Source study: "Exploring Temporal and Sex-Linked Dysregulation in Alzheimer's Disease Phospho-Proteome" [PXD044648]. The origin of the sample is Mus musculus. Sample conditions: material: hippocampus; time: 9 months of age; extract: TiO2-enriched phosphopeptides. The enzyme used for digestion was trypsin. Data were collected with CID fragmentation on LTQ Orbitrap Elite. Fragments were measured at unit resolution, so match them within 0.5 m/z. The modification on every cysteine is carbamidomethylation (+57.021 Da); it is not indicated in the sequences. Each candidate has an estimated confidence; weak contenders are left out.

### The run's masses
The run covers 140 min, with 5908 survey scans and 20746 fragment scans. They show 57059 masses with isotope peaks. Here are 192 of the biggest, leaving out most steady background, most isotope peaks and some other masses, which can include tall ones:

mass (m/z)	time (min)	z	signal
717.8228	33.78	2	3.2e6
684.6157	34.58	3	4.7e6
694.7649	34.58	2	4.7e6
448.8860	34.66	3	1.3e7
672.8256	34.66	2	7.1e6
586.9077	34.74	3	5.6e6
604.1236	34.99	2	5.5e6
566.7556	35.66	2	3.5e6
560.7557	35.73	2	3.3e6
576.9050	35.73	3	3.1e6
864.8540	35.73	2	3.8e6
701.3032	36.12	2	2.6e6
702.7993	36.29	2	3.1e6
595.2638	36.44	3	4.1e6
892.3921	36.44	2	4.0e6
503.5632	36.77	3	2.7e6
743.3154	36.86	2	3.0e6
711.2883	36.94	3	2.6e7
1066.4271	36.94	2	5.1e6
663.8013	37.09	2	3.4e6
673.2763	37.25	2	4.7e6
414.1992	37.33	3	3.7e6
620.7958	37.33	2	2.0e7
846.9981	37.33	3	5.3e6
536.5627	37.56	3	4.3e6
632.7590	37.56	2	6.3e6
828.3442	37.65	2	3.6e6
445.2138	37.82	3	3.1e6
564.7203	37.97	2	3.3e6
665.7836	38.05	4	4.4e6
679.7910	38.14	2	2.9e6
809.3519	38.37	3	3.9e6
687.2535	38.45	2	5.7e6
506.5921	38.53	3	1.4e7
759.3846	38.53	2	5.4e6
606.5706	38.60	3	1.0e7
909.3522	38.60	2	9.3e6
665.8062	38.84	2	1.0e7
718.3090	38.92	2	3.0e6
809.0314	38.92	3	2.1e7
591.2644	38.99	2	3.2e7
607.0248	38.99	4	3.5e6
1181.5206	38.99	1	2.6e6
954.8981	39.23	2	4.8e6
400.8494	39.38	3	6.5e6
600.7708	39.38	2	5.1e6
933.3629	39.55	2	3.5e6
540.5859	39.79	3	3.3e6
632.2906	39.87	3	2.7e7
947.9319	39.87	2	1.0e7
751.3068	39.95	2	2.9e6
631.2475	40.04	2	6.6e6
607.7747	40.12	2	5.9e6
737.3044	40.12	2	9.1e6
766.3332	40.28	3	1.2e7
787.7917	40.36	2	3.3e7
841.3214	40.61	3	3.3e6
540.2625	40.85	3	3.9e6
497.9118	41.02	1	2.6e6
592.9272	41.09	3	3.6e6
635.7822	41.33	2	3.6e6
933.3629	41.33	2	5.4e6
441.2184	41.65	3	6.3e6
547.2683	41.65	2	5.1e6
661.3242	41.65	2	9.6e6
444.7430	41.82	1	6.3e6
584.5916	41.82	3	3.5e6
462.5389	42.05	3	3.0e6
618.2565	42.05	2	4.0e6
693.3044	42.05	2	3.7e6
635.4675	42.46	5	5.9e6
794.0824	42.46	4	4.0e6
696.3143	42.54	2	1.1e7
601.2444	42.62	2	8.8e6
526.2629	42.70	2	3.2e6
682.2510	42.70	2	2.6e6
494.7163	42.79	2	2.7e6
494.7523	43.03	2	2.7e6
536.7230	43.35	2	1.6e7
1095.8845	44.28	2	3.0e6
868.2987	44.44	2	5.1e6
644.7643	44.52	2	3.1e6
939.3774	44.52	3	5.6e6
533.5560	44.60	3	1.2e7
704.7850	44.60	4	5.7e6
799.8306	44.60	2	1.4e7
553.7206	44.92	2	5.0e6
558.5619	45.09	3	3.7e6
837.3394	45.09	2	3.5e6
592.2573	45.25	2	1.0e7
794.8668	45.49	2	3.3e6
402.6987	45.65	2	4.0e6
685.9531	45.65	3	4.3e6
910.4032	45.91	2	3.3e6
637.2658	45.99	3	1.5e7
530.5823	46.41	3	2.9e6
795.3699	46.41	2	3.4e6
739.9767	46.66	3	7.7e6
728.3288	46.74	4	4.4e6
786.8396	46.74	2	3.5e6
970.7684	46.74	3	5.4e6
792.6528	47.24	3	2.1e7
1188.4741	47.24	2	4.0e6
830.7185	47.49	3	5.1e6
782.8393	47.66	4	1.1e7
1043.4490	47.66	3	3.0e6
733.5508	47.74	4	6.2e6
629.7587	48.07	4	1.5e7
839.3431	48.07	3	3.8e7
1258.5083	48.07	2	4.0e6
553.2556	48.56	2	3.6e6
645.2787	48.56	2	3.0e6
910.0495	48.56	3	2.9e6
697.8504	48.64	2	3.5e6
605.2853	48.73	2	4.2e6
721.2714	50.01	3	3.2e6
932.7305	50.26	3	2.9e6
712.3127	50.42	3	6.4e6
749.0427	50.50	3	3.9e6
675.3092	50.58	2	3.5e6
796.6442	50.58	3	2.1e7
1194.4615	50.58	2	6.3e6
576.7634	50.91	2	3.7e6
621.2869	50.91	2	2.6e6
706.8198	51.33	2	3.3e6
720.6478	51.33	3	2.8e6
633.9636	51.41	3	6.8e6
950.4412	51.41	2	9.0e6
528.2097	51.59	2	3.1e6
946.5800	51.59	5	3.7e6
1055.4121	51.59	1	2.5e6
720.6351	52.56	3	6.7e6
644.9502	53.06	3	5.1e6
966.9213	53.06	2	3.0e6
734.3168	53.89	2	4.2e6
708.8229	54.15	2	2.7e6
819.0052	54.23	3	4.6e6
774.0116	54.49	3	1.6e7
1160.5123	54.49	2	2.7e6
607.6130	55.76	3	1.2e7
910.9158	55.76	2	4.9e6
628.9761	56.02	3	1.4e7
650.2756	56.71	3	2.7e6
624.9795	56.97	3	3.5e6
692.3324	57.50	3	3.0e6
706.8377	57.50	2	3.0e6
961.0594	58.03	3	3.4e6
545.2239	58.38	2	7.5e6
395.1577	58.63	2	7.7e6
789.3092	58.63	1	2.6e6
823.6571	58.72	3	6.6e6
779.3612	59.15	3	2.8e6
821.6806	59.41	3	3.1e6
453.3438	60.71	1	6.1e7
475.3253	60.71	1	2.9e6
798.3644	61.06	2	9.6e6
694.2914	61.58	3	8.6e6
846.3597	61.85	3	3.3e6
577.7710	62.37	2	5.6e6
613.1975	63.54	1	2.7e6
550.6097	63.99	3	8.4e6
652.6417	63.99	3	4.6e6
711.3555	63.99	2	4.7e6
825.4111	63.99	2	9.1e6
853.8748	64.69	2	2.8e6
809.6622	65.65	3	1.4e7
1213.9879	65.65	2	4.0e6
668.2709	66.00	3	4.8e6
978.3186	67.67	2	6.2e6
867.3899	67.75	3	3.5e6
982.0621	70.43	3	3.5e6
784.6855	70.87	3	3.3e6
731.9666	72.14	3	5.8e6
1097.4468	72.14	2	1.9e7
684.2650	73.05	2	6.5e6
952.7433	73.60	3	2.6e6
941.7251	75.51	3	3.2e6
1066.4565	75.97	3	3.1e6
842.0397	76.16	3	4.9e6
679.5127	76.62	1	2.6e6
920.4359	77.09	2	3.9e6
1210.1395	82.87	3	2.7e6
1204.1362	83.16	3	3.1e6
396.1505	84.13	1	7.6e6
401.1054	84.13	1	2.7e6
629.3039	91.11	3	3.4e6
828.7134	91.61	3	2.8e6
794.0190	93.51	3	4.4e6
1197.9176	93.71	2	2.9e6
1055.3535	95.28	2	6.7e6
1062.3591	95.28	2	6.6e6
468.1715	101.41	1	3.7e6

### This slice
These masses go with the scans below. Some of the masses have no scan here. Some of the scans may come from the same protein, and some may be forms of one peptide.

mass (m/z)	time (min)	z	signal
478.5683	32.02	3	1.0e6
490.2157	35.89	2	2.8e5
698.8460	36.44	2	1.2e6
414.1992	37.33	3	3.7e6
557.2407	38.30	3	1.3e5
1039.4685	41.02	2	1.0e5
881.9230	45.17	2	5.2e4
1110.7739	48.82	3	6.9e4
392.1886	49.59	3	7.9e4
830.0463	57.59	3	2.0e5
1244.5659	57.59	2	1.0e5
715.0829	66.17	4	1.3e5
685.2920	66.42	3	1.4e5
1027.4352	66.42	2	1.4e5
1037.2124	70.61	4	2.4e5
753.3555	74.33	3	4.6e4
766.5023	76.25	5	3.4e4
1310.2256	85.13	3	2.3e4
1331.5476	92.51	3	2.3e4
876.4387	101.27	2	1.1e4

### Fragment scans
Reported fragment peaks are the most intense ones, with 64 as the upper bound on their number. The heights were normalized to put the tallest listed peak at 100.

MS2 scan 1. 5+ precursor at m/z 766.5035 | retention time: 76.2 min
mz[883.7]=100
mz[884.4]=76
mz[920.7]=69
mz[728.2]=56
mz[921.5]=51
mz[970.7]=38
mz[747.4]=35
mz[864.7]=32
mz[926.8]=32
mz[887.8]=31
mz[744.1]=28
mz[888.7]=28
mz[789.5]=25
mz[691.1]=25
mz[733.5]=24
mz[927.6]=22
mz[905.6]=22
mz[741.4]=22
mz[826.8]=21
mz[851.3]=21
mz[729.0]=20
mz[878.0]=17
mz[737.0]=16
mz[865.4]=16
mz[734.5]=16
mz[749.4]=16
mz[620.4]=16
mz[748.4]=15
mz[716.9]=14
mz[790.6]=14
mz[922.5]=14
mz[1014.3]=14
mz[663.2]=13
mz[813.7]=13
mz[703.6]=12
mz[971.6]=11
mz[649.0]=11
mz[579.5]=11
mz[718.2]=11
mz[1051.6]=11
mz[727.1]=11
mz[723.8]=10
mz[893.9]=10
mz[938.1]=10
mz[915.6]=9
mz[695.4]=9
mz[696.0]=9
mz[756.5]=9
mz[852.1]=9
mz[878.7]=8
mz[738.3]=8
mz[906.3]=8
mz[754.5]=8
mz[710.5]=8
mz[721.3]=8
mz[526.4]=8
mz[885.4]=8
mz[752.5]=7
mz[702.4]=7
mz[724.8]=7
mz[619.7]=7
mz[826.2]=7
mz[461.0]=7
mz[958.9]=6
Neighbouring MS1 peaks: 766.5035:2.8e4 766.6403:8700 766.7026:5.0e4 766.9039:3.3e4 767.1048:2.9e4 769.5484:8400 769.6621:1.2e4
ID: LPAPSLPLMMEGN(deam)GNGHEHCSDCENEEDNS(ph)HNR - speculative; else LPAPSLPLMMEGNGN(deam)GHEHCSDCENEEDNS(ph)HNR - speculative; else LPAPSLPLMMEGNGNGHEHCS(ph)DCENEEDNSHNR as its M+1 isotope - speculative; else LPAPSLPLMMEGNGNGHEHCSDCENEEDNS(ph)HNR as its M+1 isotope - speculative
Protein: Glycylpeptide N-tetradecanoyltransferase 1 (Nmt1, O70310), if the peptide is right
Assignments (best match): y22+++ = 883.7, b9+ = 920.7, b9+ iso1 = 921.5, y24+++ = 970.7, parent-H3PO4^5 = 747.4, y21+++ = 864.7, y23+++ = 926.8, b8+ = 789.5, b8+ iso1 = 790.6, b6+ = 579.5, b10+ = 1051.6

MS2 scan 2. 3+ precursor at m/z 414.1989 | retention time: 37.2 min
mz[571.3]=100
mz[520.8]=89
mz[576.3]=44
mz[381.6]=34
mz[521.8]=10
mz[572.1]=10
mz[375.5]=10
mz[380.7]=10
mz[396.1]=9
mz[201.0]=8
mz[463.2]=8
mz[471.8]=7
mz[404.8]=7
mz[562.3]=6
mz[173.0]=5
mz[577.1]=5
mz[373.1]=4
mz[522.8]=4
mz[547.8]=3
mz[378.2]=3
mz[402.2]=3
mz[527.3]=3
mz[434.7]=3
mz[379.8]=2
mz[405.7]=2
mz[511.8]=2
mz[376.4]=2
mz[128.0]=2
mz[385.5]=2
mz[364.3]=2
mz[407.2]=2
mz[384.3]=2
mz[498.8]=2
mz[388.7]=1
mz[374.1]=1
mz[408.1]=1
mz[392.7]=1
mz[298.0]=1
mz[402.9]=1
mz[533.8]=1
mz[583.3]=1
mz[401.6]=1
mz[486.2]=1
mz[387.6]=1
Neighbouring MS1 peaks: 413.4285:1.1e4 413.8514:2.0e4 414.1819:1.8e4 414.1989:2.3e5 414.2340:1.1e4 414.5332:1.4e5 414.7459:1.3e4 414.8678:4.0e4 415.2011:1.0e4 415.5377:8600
ID: VTDGISKS(ph)PEK - fair; else VTDGIS(ph)KSPEK - speculative
The peaks do not settle the modification site.
Protein: Microtubule-associated protein 2 (Map2, P20357)
Assignments (best match): y10++ = 571.3, y9++ = 520.8, parent-H3PO4+++ = 381.6, b2+ = 201.0, y8++ = 463.2, y9-H3PO4++ = 471.8, a2+ = 173.0, b10++ = 547.8, y6++ = 378.2

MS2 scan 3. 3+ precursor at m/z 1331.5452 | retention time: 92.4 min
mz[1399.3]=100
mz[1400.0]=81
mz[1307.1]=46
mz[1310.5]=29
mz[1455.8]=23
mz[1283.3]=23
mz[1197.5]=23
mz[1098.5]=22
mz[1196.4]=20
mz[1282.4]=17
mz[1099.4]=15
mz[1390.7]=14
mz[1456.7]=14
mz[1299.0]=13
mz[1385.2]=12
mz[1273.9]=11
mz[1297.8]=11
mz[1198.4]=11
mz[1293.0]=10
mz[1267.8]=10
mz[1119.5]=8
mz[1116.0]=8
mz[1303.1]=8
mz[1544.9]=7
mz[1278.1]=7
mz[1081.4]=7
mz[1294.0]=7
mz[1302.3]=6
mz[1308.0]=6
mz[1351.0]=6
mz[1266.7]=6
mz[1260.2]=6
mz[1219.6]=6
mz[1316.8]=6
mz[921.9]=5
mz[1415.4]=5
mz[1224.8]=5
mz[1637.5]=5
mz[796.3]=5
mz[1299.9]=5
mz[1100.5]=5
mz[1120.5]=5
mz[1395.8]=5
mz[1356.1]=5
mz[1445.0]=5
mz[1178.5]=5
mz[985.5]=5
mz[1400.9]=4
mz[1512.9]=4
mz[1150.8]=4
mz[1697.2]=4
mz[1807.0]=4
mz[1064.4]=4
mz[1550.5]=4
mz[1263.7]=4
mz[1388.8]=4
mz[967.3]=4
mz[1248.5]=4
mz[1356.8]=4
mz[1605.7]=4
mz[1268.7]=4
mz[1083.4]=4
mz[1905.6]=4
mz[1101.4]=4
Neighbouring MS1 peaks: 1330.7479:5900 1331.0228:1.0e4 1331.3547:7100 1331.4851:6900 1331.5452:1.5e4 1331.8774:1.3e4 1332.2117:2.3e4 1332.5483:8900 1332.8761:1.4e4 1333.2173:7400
ID: LPQSGS(ph)QSSMIPSPPEDDEEEDNDEPLLS(ph)GFGDVSK - speculative; else LPQSGS(ph)QSSMIPSPPEDDEEEDNDEPLLSGFGDVS(ph)K - speculative; else LPQS(ph)GSQSSMIPSPPEDDEEEDNDEPLLS(ph)GFGDVSK - speculative; else LPQS(ph)GSQSSMIPSPPEDDEEEDNDEPLLSGFGDVS(ph)K - speculative
The peaks do not settle the modification site.
Protein: Rab GTPase-activating protein 1 (Rabgap1, A2AWA9), if the peptide is right
Assignments (best match): y25++ = 1399.3, y23++ = 1307.1, y12-H2O+ = 1310.5, y26++ = 1455.8, b11-H3PO4+ = 1098.5, b11+ = 1196.4, b11-H3PO4+ iso1 = 1099.4, parent-H3PO4+++ = 1299.0, b11-H2O+ = 1178.5, b10-H3PO4+ = 985.5, b16-H3PO4+ = 1605.7, b10+ = 1083.4

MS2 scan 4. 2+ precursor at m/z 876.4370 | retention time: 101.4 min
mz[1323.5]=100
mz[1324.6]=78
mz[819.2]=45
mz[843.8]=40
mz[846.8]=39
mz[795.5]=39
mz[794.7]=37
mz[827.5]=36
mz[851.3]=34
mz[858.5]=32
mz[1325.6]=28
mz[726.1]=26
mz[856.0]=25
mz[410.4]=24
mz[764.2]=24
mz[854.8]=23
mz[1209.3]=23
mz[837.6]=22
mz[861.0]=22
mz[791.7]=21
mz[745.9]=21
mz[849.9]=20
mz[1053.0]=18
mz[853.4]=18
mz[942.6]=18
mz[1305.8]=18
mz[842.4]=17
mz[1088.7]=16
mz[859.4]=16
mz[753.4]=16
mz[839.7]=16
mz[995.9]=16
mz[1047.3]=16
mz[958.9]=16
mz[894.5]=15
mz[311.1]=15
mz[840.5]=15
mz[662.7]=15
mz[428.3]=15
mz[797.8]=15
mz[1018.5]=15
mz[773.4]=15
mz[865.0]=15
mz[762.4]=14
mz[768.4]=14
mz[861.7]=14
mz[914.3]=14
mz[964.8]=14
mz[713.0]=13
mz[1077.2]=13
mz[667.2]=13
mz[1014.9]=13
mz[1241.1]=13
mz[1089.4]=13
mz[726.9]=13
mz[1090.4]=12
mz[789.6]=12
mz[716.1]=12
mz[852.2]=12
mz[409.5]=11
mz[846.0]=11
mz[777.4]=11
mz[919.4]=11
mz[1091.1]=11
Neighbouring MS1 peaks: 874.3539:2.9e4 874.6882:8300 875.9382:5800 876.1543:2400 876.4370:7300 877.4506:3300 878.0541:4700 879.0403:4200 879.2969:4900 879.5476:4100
ID: IFS(ph)PPDRGPAAATSRK as its M+1 isotope - tentative; else LPT(ph)QFQPRM(ox)KPQGK - speculative
Another sequence also explains some of the peaks.
Assignments (best match): y13+ = 1323.5, y13+ iso1 = 1324.6, y15++ = 819.2, b7-H3PO4+ = 795.5, y9+ = 858.5, y14++ = 745.9, y9+ iso1 = 859.4, b9+ = 1047.3, b3+ = 428.3

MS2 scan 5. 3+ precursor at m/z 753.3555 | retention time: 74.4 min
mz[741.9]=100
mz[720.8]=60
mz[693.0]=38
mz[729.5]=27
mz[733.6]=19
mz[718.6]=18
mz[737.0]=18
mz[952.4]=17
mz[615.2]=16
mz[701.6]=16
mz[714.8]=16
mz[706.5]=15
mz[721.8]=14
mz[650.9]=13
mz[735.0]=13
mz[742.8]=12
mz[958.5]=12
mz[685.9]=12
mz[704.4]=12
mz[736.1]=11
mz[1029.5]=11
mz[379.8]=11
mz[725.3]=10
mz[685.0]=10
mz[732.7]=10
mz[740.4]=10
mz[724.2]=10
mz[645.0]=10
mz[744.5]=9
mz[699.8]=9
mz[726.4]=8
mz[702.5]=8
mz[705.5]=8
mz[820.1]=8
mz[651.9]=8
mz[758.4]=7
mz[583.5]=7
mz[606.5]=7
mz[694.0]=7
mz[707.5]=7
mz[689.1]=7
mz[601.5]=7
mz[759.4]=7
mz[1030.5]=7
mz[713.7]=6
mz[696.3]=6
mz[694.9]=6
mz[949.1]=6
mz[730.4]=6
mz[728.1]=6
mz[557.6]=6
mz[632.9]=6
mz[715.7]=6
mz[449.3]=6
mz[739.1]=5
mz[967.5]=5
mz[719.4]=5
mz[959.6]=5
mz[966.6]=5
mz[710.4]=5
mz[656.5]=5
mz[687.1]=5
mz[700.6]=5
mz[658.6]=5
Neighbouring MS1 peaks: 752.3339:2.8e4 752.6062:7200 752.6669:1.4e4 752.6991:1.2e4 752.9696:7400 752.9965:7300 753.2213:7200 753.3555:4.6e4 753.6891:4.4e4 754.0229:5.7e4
ID: S(ph)STPS(ph)PERQVASIPVLSGGTK - speculative; else SST(ph)PS(ph)PERQVASIPVLSGGTK - speculative; else SS(ph)TPS(ph)PERQVASIPVLSGGTK - speculative; else S(ph)ST(ph)PSPERQVASIPVLSGGTK - speculative
The peaks do not settle the modification site.
Protein: Intermembrane lipid transfer protein VPS13C (Vps13c, Q8BX70)
Assignments (best match): b13-H2O++ = 741.9, parent-H3PO4+++ = 720.8, y18++ = 952.4, b10++ = 615.2, b11++ = 650.9, y10+ = 958.5, y11+ = 1029.5, y8++ = 379.8, y8-H2O+ = 740.4, y16++ = 820.1, y8+ = 758.4, y11+ iso1 = 1030.5, b17++ = 949.1, y5+ = 449.3, y10+ iso1 = 959.6

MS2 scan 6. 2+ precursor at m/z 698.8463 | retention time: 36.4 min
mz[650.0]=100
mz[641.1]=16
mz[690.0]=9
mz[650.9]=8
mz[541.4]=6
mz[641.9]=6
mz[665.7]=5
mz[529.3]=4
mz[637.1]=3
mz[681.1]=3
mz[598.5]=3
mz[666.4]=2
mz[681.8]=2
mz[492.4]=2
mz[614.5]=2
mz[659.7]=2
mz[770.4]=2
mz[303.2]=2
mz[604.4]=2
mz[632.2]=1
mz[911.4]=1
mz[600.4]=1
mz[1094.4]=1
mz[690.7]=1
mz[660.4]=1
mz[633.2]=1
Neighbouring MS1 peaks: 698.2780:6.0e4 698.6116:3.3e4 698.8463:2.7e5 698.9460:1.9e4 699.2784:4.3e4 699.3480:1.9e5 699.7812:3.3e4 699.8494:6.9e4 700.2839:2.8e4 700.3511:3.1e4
ID: VTDGISKS(ph)PEKR - fair; else VTDGIS(ph)KSPEKR - speculative
The peaks do not settle the modification site.
Protein: Microtubule-associated protein 2 (Map2, P20357)
Assignments (best match): parent-H3PO4++ = 650.0, parent-H2O++ = 690.0, y9++ = 541.4, y4+ = 529.3, y5-H3PO4+ = 598.5, y9-H3PO4++ = 492.4, b8-H3PO4+ = 770.4, y2+ = 303.2, b10+ = 1094.4

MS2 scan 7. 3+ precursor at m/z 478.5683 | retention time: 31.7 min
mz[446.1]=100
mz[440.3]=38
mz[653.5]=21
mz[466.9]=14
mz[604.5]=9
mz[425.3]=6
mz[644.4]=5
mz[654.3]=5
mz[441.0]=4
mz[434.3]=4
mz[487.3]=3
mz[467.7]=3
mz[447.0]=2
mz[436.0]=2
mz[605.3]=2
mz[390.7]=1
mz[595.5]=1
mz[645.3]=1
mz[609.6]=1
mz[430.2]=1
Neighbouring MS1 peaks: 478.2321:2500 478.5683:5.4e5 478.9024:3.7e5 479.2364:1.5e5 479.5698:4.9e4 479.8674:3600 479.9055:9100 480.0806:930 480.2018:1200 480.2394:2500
ID: KSEVQAHS(ph)PSRK - good; else KSEVQAHSPS(ph)RK - speculative
The peaks do not settle the modification site.
Protein: Microtubule-associated protein 2 (Map2, P20357)
Assignments (best match): parent-H3PO4+++ = 446.1, y11++ = 653.5, y11-H3PO4++ = 604.5, b8-H3PO4++ = 425.3, y4+ = 487.3

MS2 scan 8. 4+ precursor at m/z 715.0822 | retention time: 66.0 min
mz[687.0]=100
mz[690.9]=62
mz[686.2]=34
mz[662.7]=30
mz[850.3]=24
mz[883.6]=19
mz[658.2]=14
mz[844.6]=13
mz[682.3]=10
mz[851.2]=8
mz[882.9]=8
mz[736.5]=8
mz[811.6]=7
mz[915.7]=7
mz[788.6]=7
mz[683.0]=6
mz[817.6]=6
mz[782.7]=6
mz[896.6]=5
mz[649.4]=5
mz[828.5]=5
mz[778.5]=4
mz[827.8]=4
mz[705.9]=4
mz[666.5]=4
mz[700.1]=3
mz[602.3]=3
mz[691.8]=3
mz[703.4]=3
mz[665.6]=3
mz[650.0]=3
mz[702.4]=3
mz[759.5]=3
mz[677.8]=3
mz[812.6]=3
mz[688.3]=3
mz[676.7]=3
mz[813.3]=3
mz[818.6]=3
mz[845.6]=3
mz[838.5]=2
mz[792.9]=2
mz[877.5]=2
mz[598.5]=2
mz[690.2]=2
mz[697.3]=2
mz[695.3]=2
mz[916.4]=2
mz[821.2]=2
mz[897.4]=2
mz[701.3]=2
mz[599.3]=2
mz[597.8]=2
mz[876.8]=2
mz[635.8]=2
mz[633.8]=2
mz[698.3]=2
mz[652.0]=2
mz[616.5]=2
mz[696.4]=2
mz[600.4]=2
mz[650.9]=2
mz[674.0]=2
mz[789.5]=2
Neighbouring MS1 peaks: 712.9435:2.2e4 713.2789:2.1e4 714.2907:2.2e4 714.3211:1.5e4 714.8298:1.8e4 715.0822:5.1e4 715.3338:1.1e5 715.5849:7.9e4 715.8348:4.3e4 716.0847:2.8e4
ID: LPVS(ph)SSTSNLHVDREQDVITCYEK - speculative; else LPVSS(ph)STSNLHVDREQDVITCYEK - speculative; else LPVSSS(ph)TSNLHVDREQDVITCYEK - speculative; else LPVSSSTS(ph)NLHVDREQDVITCYEK - speculative
The peaks do not settle the modification site.
Protein: Tetratricopeptide repeat protein 7B (Ttc7b, E9Q6P5)
Assignments (best match): parent-H3PO4++++ = 690.9, y21+++ = 850.3, y5-H2O+ = 682.3

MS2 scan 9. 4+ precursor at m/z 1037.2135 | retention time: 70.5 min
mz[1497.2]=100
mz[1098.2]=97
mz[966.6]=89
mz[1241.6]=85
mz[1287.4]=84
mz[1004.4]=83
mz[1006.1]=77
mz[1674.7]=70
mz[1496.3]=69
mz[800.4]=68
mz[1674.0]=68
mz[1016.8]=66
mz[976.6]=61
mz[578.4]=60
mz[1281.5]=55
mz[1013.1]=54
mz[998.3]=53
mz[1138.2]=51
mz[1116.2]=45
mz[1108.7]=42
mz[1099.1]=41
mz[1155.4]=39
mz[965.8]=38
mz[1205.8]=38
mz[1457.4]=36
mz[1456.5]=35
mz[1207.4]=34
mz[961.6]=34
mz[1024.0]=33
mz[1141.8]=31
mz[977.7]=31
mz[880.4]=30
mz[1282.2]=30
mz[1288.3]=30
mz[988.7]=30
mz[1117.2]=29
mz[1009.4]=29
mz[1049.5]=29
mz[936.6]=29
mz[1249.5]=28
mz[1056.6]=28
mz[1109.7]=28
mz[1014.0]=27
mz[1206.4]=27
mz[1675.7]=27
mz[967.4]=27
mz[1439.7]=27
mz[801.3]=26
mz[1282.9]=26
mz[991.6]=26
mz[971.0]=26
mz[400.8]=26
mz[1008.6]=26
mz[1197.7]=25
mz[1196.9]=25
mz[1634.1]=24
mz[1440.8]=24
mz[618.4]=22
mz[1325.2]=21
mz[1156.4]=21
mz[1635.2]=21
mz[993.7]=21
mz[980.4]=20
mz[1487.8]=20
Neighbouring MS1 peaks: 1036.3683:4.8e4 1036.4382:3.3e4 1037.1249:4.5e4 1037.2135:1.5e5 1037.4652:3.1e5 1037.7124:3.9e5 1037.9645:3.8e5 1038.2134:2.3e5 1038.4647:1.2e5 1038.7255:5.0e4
ID: ASQPSPPAQEAGY(ph)STLAQSYTPDHPSELPEEPSSPQER - tentative; else ASQPS(ph)PPAQEAGYSTLAQSYTPDHPSELPEEPSSPQER - speculative
The peaks do not settle the modification site.
Protein: Microtubule-associated protein 2 (Map2, P20357), if the peptide is right
Assignments (best match): y19++ = 1098.2, y35+++ = 1287.4, b28++ = 1496.3, y7+ = 800.4, b31++ = 1674.0, b19++ = 976.6, y10++ = 578.4, b21++ = 1108.7, y10+ = 1155.4, y21++ = 1205.8, y20++ = 1141.8, y26+++ = 1009.4, b27++ = 1439.7, y7+ iso1 = 801.3, b24++ = 1282.9, y7++ = 400.8, y10+ iso1 = 1156.4, b10+ = 993.7

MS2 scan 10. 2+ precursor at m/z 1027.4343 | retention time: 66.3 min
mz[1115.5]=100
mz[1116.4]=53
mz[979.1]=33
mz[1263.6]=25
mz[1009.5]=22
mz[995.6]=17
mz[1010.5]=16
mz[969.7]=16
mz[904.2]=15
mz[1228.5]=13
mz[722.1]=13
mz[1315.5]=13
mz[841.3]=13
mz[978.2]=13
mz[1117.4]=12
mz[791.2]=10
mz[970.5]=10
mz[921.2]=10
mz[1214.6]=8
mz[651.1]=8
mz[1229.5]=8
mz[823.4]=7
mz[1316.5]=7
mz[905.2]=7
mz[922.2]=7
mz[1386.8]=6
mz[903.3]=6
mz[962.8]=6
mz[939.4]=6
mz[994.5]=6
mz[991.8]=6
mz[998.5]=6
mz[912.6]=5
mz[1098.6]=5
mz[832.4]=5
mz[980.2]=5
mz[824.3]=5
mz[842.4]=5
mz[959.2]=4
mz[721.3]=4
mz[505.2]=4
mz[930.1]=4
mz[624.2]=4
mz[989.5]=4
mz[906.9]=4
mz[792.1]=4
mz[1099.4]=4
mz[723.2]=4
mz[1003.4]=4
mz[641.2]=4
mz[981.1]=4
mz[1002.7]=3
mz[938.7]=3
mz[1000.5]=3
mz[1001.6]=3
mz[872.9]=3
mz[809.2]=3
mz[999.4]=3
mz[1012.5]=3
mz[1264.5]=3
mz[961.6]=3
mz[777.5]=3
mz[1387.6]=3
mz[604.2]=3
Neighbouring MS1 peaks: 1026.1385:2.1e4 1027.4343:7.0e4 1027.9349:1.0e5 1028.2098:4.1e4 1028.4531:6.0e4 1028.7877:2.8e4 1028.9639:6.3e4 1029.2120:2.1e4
ID: QNS(ph)EEASLPGEDIVEDNK - firm
Protein: Potassium voltage-gated channel subfamily KQT member 2 (Kcnq2, Q9Z351)
Assignments: y10+ = 1115.5, y10+ iso1 = 1116.4, b10-H3PO4+ = 995.6, y11+ = 1228.5, b6-NH3+ = 722.1, y12+ = 1315.5, b8-H3PO4+ = 841.3, parent-H3PO4++ = 978.2, b8-H2O+ = 921.2, b5-NH3+ = 651.1, y11+ iso1 = 1229.5, y12+ iso1 = 1316.5, y13+ = 1386.8, b8+ = 939.4, y7+ = 832.4, b8-H3PO4+ iso1 = 842.4, b6-H2O+ = 721.3, y4+ = 505.2, b6-NH3+ iso1 = 723.2, b6-H3PO4+ = 641.2, b7-NH3+ = 809.2, y13+ iso1 = 1387.6, y5+ = 604.2

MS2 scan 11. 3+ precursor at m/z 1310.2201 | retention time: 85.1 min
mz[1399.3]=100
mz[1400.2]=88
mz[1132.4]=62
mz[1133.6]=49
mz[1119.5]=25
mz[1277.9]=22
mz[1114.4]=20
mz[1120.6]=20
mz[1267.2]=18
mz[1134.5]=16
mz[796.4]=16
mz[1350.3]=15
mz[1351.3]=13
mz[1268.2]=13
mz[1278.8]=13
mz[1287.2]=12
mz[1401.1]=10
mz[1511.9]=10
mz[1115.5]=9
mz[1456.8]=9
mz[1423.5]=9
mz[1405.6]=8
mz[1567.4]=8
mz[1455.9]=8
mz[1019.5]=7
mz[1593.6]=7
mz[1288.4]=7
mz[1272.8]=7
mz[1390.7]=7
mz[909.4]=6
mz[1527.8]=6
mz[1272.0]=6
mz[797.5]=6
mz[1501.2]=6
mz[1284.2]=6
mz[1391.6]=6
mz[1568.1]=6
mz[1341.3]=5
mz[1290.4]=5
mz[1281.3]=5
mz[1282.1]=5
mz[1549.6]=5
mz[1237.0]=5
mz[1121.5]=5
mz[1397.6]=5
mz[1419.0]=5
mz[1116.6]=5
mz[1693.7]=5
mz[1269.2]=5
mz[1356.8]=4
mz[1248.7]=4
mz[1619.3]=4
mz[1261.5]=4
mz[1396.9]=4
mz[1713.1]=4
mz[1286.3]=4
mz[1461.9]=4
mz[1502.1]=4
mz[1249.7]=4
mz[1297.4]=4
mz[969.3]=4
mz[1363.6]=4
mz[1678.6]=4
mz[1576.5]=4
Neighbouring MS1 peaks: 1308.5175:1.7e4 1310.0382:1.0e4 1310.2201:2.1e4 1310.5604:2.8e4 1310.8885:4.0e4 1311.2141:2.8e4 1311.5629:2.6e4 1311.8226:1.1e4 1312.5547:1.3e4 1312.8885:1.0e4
ID: LPQSGSQSSM(ox)IPS(ph)PPEDDEEEDNDEPLLSGFGDVSK - good
Protein: Rab GTPase-activating protein 1 (Rabgap1, A2AWA9)
Assignments: y25++ = 1399.3, b11+ = 1132.4, b11+ iso1 = 1133.6, y11+ = 1119.5, parent-H3PO4+++ = 1277.9, b11-H2O+ = 1114.4, y11+ iso1 = 1120.6, y23++ = 1267.2, y8+ = 796.4, y25-H3PO4++ or y24++ = 1350.3, b25++ = 1405.6, b28++ or y29-H3PO4++ = 1567.4, b10+ = 1019.5, y9+ = 909.4, y8+ iso1 = 797.5, y12+ = 1248.7, y12+ iso1 = 1249.7, y13+ = 1363.6

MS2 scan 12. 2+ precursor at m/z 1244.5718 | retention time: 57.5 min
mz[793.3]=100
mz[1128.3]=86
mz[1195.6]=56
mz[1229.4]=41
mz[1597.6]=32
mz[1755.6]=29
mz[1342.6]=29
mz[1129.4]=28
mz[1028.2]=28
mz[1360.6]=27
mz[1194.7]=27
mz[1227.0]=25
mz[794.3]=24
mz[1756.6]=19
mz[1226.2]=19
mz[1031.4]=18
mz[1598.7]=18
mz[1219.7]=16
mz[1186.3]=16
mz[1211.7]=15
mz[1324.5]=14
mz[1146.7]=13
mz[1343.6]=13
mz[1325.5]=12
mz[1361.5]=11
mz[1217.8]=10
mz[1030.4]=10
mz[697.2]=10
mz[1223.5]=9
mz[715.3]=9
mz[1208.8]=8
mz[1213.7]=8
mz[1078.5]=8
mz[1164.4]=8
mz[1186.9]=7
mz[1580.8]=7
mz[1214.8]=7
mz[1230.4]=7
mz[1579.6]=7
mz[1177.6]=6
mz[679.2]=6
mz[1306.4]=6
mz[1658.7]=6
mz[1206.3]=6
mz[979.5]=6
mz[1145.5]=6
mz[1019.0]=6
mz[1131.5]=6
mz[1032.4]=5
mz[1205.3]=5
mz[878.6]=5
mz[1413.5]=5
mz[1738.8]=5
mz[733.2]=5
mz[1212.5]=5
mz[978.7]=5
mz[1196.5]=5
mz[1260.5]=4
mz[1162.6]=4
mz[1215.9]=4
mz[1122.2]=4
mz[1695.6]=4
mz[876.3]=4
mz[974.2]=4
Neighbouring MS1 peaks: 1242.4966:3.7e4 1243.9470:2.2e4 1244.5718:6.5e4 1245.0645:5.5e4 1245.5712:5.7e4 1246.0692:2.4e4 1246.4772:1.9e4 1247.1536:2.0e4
ID: SGTSTPTTPGSTAITPGT(ph)PPSYSSR - firm
Protein: Microtubule-associated protein 2 (Map2, P20357)
Assignments: y7+ = 793.3, y10+ = 1128.3, parent-H3PO4++ = 1195.6, y11+ = 1229.4, b18-H3PO4+ = 1597.6, y17+ = 1755.6, y12+ or b15-H2O+ = 1342.6, y10+ iso1 = 1129.4, y20++ = 1028.2, b15+ = 1360.6, y7+ iso1 = 794.3, y17+ iso1 = 1756.6, y9+ = 1031.4, b18-H3PO4+ iso1 = 1598.7, y12-H2O+ = 1324.5, y12-H2O+ iso1 = 1325.5, b15+ iso1 = 1361.5, y10-H3PO4+ = 1030.4, b8-H2O+ = 715.3, y21++ = 1078.5, y11+ iso1 = 1230.4, y6-NH3+ = 679.2, y16+ = 1658.7, y11-H3PO4+ = 1131.5, y9+ iso1 = 1032.4, y13+ = 1413.5, y17-NH3+ = 1738.8, b8+ = 733.2, y22++ = 1122.2, b18+ = 1695.6, y8-H3PO4+ = 876.3

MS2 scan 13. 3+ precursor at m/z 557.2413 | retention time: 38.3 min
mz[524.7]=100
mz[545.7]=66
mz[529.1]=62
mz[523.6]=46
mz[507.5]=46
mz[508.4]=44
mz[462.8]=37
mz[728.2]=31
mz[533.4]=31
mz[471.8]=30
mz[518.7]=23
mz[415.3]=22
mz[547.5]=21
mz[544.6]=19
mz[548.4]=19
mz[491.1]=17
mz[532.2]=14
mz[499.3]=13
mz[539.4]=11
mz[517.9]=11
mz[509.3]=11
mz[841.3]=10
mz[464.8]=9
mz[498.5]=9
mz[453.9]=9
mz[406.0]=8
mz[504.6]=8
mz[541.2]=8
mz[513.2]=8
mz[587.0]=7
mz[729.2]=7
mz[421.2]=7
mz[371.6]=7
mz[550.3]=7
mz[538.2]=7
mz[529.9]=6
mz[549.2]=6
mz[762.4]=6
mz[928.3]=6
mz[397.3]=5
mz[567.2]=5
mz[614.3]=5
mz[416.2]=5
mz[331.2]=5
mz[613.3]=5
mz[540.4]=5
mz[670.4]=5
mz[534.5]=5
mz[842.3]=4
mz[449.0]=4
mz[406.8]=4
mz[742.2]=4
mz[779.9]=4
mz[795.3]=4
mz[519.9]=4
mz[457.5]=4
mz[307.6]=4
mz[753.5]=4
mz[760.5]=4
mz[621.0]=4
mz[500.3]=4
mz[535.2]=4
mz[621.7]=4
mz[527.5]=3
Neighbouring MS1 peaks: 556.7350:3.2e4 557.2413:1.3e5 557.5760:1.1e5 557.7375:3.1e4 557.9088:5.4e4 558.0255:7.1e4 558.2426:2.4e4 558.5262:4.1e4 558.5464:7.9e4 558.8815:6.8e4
ID: RSPSADQSLDDS(ph)PSK - firm
Protein: Potassium voltage-gated channel subfamily KQT member 2 (Kcnq2, Q9Z351)
Assignments: parent-H3PO4+++ = 524.7, y9++ or b10++ = 529.1, b9-H2O++ = 462.8, y6+ = 728.2, b9++ = 471.8, b8++ = 415.3, b5+ = 499.3, y7+ = 841.3, y8++ = 464.8, y6+ iso1 = 729.2, y7++ = 421.2, b14++ = 762.4, y8+ = 928.3, b6+ = 614.3, y3+ = 331.2, y5+ = 613.3, y7+ iso1 = 842.3, b7+ = 742.2, b5+ iso1 = 500.3

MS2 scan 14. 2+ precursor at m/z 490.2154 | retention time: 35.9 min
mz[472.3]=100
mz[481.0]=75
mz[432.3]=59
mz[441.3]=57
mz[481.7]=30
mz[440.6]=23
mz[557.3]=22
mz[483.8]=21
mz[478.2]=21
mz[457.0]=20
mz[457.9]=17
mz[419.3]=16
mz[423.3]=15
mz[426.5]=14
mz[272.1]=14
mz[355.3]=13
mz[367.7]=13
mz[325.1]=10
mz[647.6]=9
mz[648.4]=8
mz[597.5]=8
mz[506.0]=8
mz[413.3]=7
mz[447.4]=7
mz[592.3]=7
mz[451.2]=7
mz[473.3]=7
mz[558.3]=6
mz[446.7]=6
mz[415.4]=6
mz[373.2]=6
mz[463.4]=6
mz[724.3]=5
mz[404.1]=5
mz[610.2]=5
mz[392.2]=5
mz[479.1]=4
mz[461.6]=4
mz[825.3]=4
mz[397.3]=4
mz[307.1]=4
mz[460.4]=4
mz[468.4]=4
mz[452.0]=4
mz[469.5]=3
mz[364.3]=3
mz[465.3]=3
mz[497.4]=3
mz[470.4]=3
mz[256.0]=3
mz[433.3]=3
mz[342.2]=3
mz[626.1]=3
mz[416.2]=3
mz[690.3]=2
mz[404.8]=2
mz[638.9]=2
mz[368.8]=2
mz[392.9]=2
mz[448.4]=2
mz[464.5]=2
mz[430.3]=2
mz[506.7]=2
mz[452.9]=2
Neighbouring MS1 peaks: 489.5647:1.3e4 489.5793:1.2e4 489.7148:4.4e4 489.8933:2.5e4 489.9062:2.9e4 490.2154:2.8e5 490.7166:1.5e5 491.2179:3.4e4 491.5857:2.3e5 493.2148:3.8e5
ID: GPTS(ph)PSTPR - firm
Protein: Neural proliferation differentiation and control protein 1 (Npdc1, Q64322)
Assignments: parent-H2O++ = 481.0, parent-H3PO4++ = 441.3, y5+ = 557.3, b4+ = 423.3, y2+ = 272.1, b4-H3PO4+ = 325.1, y5+ iso1 = 558.3, y3+ = 373.2, y6+ = 724.3, b7-H3PO4+ = 610.2, y7+ = 825.3, b3+ = 256.0

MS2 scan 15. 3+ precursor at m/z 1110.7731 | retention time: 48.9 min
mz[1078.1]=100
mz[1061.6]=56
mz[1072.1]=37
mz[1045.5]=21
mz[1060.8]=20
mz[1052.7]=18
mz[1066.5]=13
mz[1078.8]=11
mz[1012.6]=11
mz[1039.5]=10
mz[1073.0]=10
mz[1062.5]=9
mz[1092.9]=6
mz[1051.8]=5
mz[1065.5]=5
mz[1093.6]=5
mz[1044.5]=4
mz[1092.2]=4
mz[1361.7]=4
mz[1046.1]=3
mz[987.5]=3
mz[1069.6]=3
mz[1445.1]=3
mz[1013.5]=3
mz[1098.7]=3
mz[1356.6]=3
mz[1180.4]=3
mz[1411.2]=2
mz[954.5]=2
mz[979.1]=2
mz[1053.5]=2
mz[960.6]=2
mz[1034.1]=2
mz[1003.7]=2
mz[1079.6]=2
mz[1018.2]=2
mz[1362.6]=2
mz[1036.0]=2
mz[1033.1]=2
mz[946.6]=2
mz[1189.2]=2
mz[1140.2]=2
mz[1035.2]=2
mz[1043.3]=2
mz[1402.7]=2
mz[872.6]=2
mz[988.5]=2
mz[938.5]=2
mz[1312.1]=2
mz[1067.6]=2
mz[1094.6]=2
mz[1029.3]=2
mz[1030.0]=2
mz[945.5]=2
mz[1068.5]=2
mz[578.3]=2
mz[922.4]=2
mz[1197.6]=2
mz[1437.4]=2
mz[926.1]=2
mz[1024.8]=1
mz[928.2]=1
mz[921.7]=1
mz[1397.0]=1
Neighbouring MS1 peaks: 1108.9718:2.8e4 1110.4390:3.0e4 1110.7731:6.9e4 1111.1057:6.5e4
ID: HSSDVLKEESEDDQNHS(ph)DEDNTEVS(ph)PVK as its M+1 isotope - tentative; else HS(ph)SDVLKEESEDDQNHSDEDNTEVS(ph)PVK as its M+1 isotope - speculative; else HSS(ph)DVLKEESEDDQNHSDEDNTEVS(ph)PVK as its M+1 isotope - speculative
The peaks do not settle the modification site.
Protein: Ras-specific guanine nucleotide-releasing factor 1 (Rasgrf1, P27671), if the peptide is right
Assignments (best match): parent-H3PO4+++ = 1078.1, b27+++ = 1061.6, y18-H3PO4++ = 1060.8, b24-H3PO4++ = 1361.7, y16++ = 987.5, b25-H3PO4++ = 1445.1, b12+ = 1356.6, b17-H3PO4++ = 960.6

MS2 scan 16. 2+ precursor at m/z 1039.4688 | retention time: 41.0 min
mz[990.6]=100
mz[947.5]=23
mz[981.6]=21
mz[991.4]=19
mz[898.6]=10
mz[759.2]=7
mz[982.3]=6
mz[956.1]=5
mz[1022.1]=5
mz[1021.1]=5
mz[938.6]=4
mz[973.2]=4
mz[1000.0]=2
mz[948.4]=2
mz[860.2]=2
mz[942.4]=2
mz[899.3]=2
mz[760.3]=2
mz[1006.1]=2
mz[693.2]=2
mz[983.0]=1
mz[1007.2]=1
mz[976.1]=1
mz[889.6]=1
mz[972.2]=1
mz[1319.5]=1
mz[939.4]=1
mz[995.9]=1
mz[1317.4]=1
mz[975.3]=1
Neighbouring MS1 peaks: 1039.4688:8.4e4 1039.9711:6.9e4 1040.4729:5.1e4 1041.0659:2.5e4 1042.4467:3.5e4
ID: S(ph)PPREGSQGELTPANSQSR - tentative; else SPPREGS(ph)QGELTPANSQSR - speculative
The peaks do not settle the modification site.
Protein: COP9 signalosome complex subunit 1 (Gps1, Q99LD4)
Assignments (best match): parent-H3PO4++ = 990.6, y17-H2O++ = 898.6, y7+ = 759.2, y9+ = 973.2, y7+ iso1 = 760.3, b7-H3PO4+ = 693.2

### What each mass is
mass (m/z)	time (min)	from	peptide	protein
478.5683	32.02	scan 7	KSEVQAHS(ph)PSRK (site uncertain)	Map2
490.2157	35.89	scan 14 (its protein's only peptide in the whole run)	GPTS(ph)PSTPR	Npdc1 (rests on one peptide)
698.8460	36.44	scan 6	VTDGISKS(ph)PEKR (site uncertain)	Map2
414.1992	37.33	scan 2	VTDGISKS(ph)PEK (site uncertain)	Map2
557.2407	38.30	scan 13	RSPSADQSLDDS(ph)PSK	Kcnq2
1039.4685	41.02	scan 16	S(ph)PPREGSQGELTPANSQSR (site uncertain)	Gps1
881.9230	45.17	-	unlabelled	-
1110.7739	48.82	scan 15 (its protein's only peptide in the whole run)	HSSDVLKEESEDDQNHS(ph)DEDNTEVS(ph)PVK as its M+1 isotope (uncertain)	Rasgrf1, if the peptide is right (rests on one peptide)
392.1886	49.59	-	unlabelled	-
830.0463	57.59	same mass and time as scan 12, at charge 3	SGTSTPTTPGSTAITPGT(ph)PPSYSSR	Map2
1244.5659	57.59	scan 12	SGTSTPTTPGSTAITPGT(ph)PPSYSSR	Map2
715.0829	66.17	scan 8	LPVS(ph)SSTSNLHVDREQDVITCYEK (site uncertain)	Ttc7b
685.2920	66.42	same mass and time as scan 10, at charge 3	QNS(ph)EEASLPGEDIVEDNK	Kcnq2
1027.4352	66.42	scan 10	QNS(ph)EEASLPGEDIVEDNK	Kcnq2
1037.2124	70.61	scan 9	ASQPSPPAQEAGY(ph)STLAQSYTPDHPSELPEEPSSPQER (uncertain)	Map2, if the peptide is right
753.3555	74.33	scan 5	S(ph)STPS(ph)PERQVASIPVLSGGTK (site uncertain)	Vps13c
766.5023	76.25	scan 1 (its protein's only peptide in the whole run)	LPAPSLPLMMEGN(deam)GNGHEHCSDCENEEDNS(ph)HNR (only a guess)	Nmt1, if the peptide is right (rests on one peptide)
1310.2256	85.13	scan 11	LPQSGSQSSM(ox)IPS(ph)PPEDDEEEDNDEPLLSGFGDVSK	Rabgap1
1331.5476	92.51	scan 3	LPQSGS(ph)QSSMIPSPPEDDEEEDNDEPLLS(ph)GFGDVSK (only a guess)	Rabgap1, if the peptide is right
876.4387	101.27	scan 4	IFS(ph)PPDRGPAAATSRK as its M+1 isotope (only a guess)	-

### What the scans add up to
- Scans 2, 6, 7 and 12: 4 peptides of Microtubule-associated protein 2 (Map2, P20357). These scans cover residues 1478-1489, 1532-1543 and 1592-1616 of its 1828 residues. Scan 9 may belong here too.
- Scans 10 and 13: 2 peptides of Potassium voltage-gated channel subfamily KQT member 2 (Kcnq2, Q9Z351). These scans cover residues 437-451 and 477-494 of its 759 residues.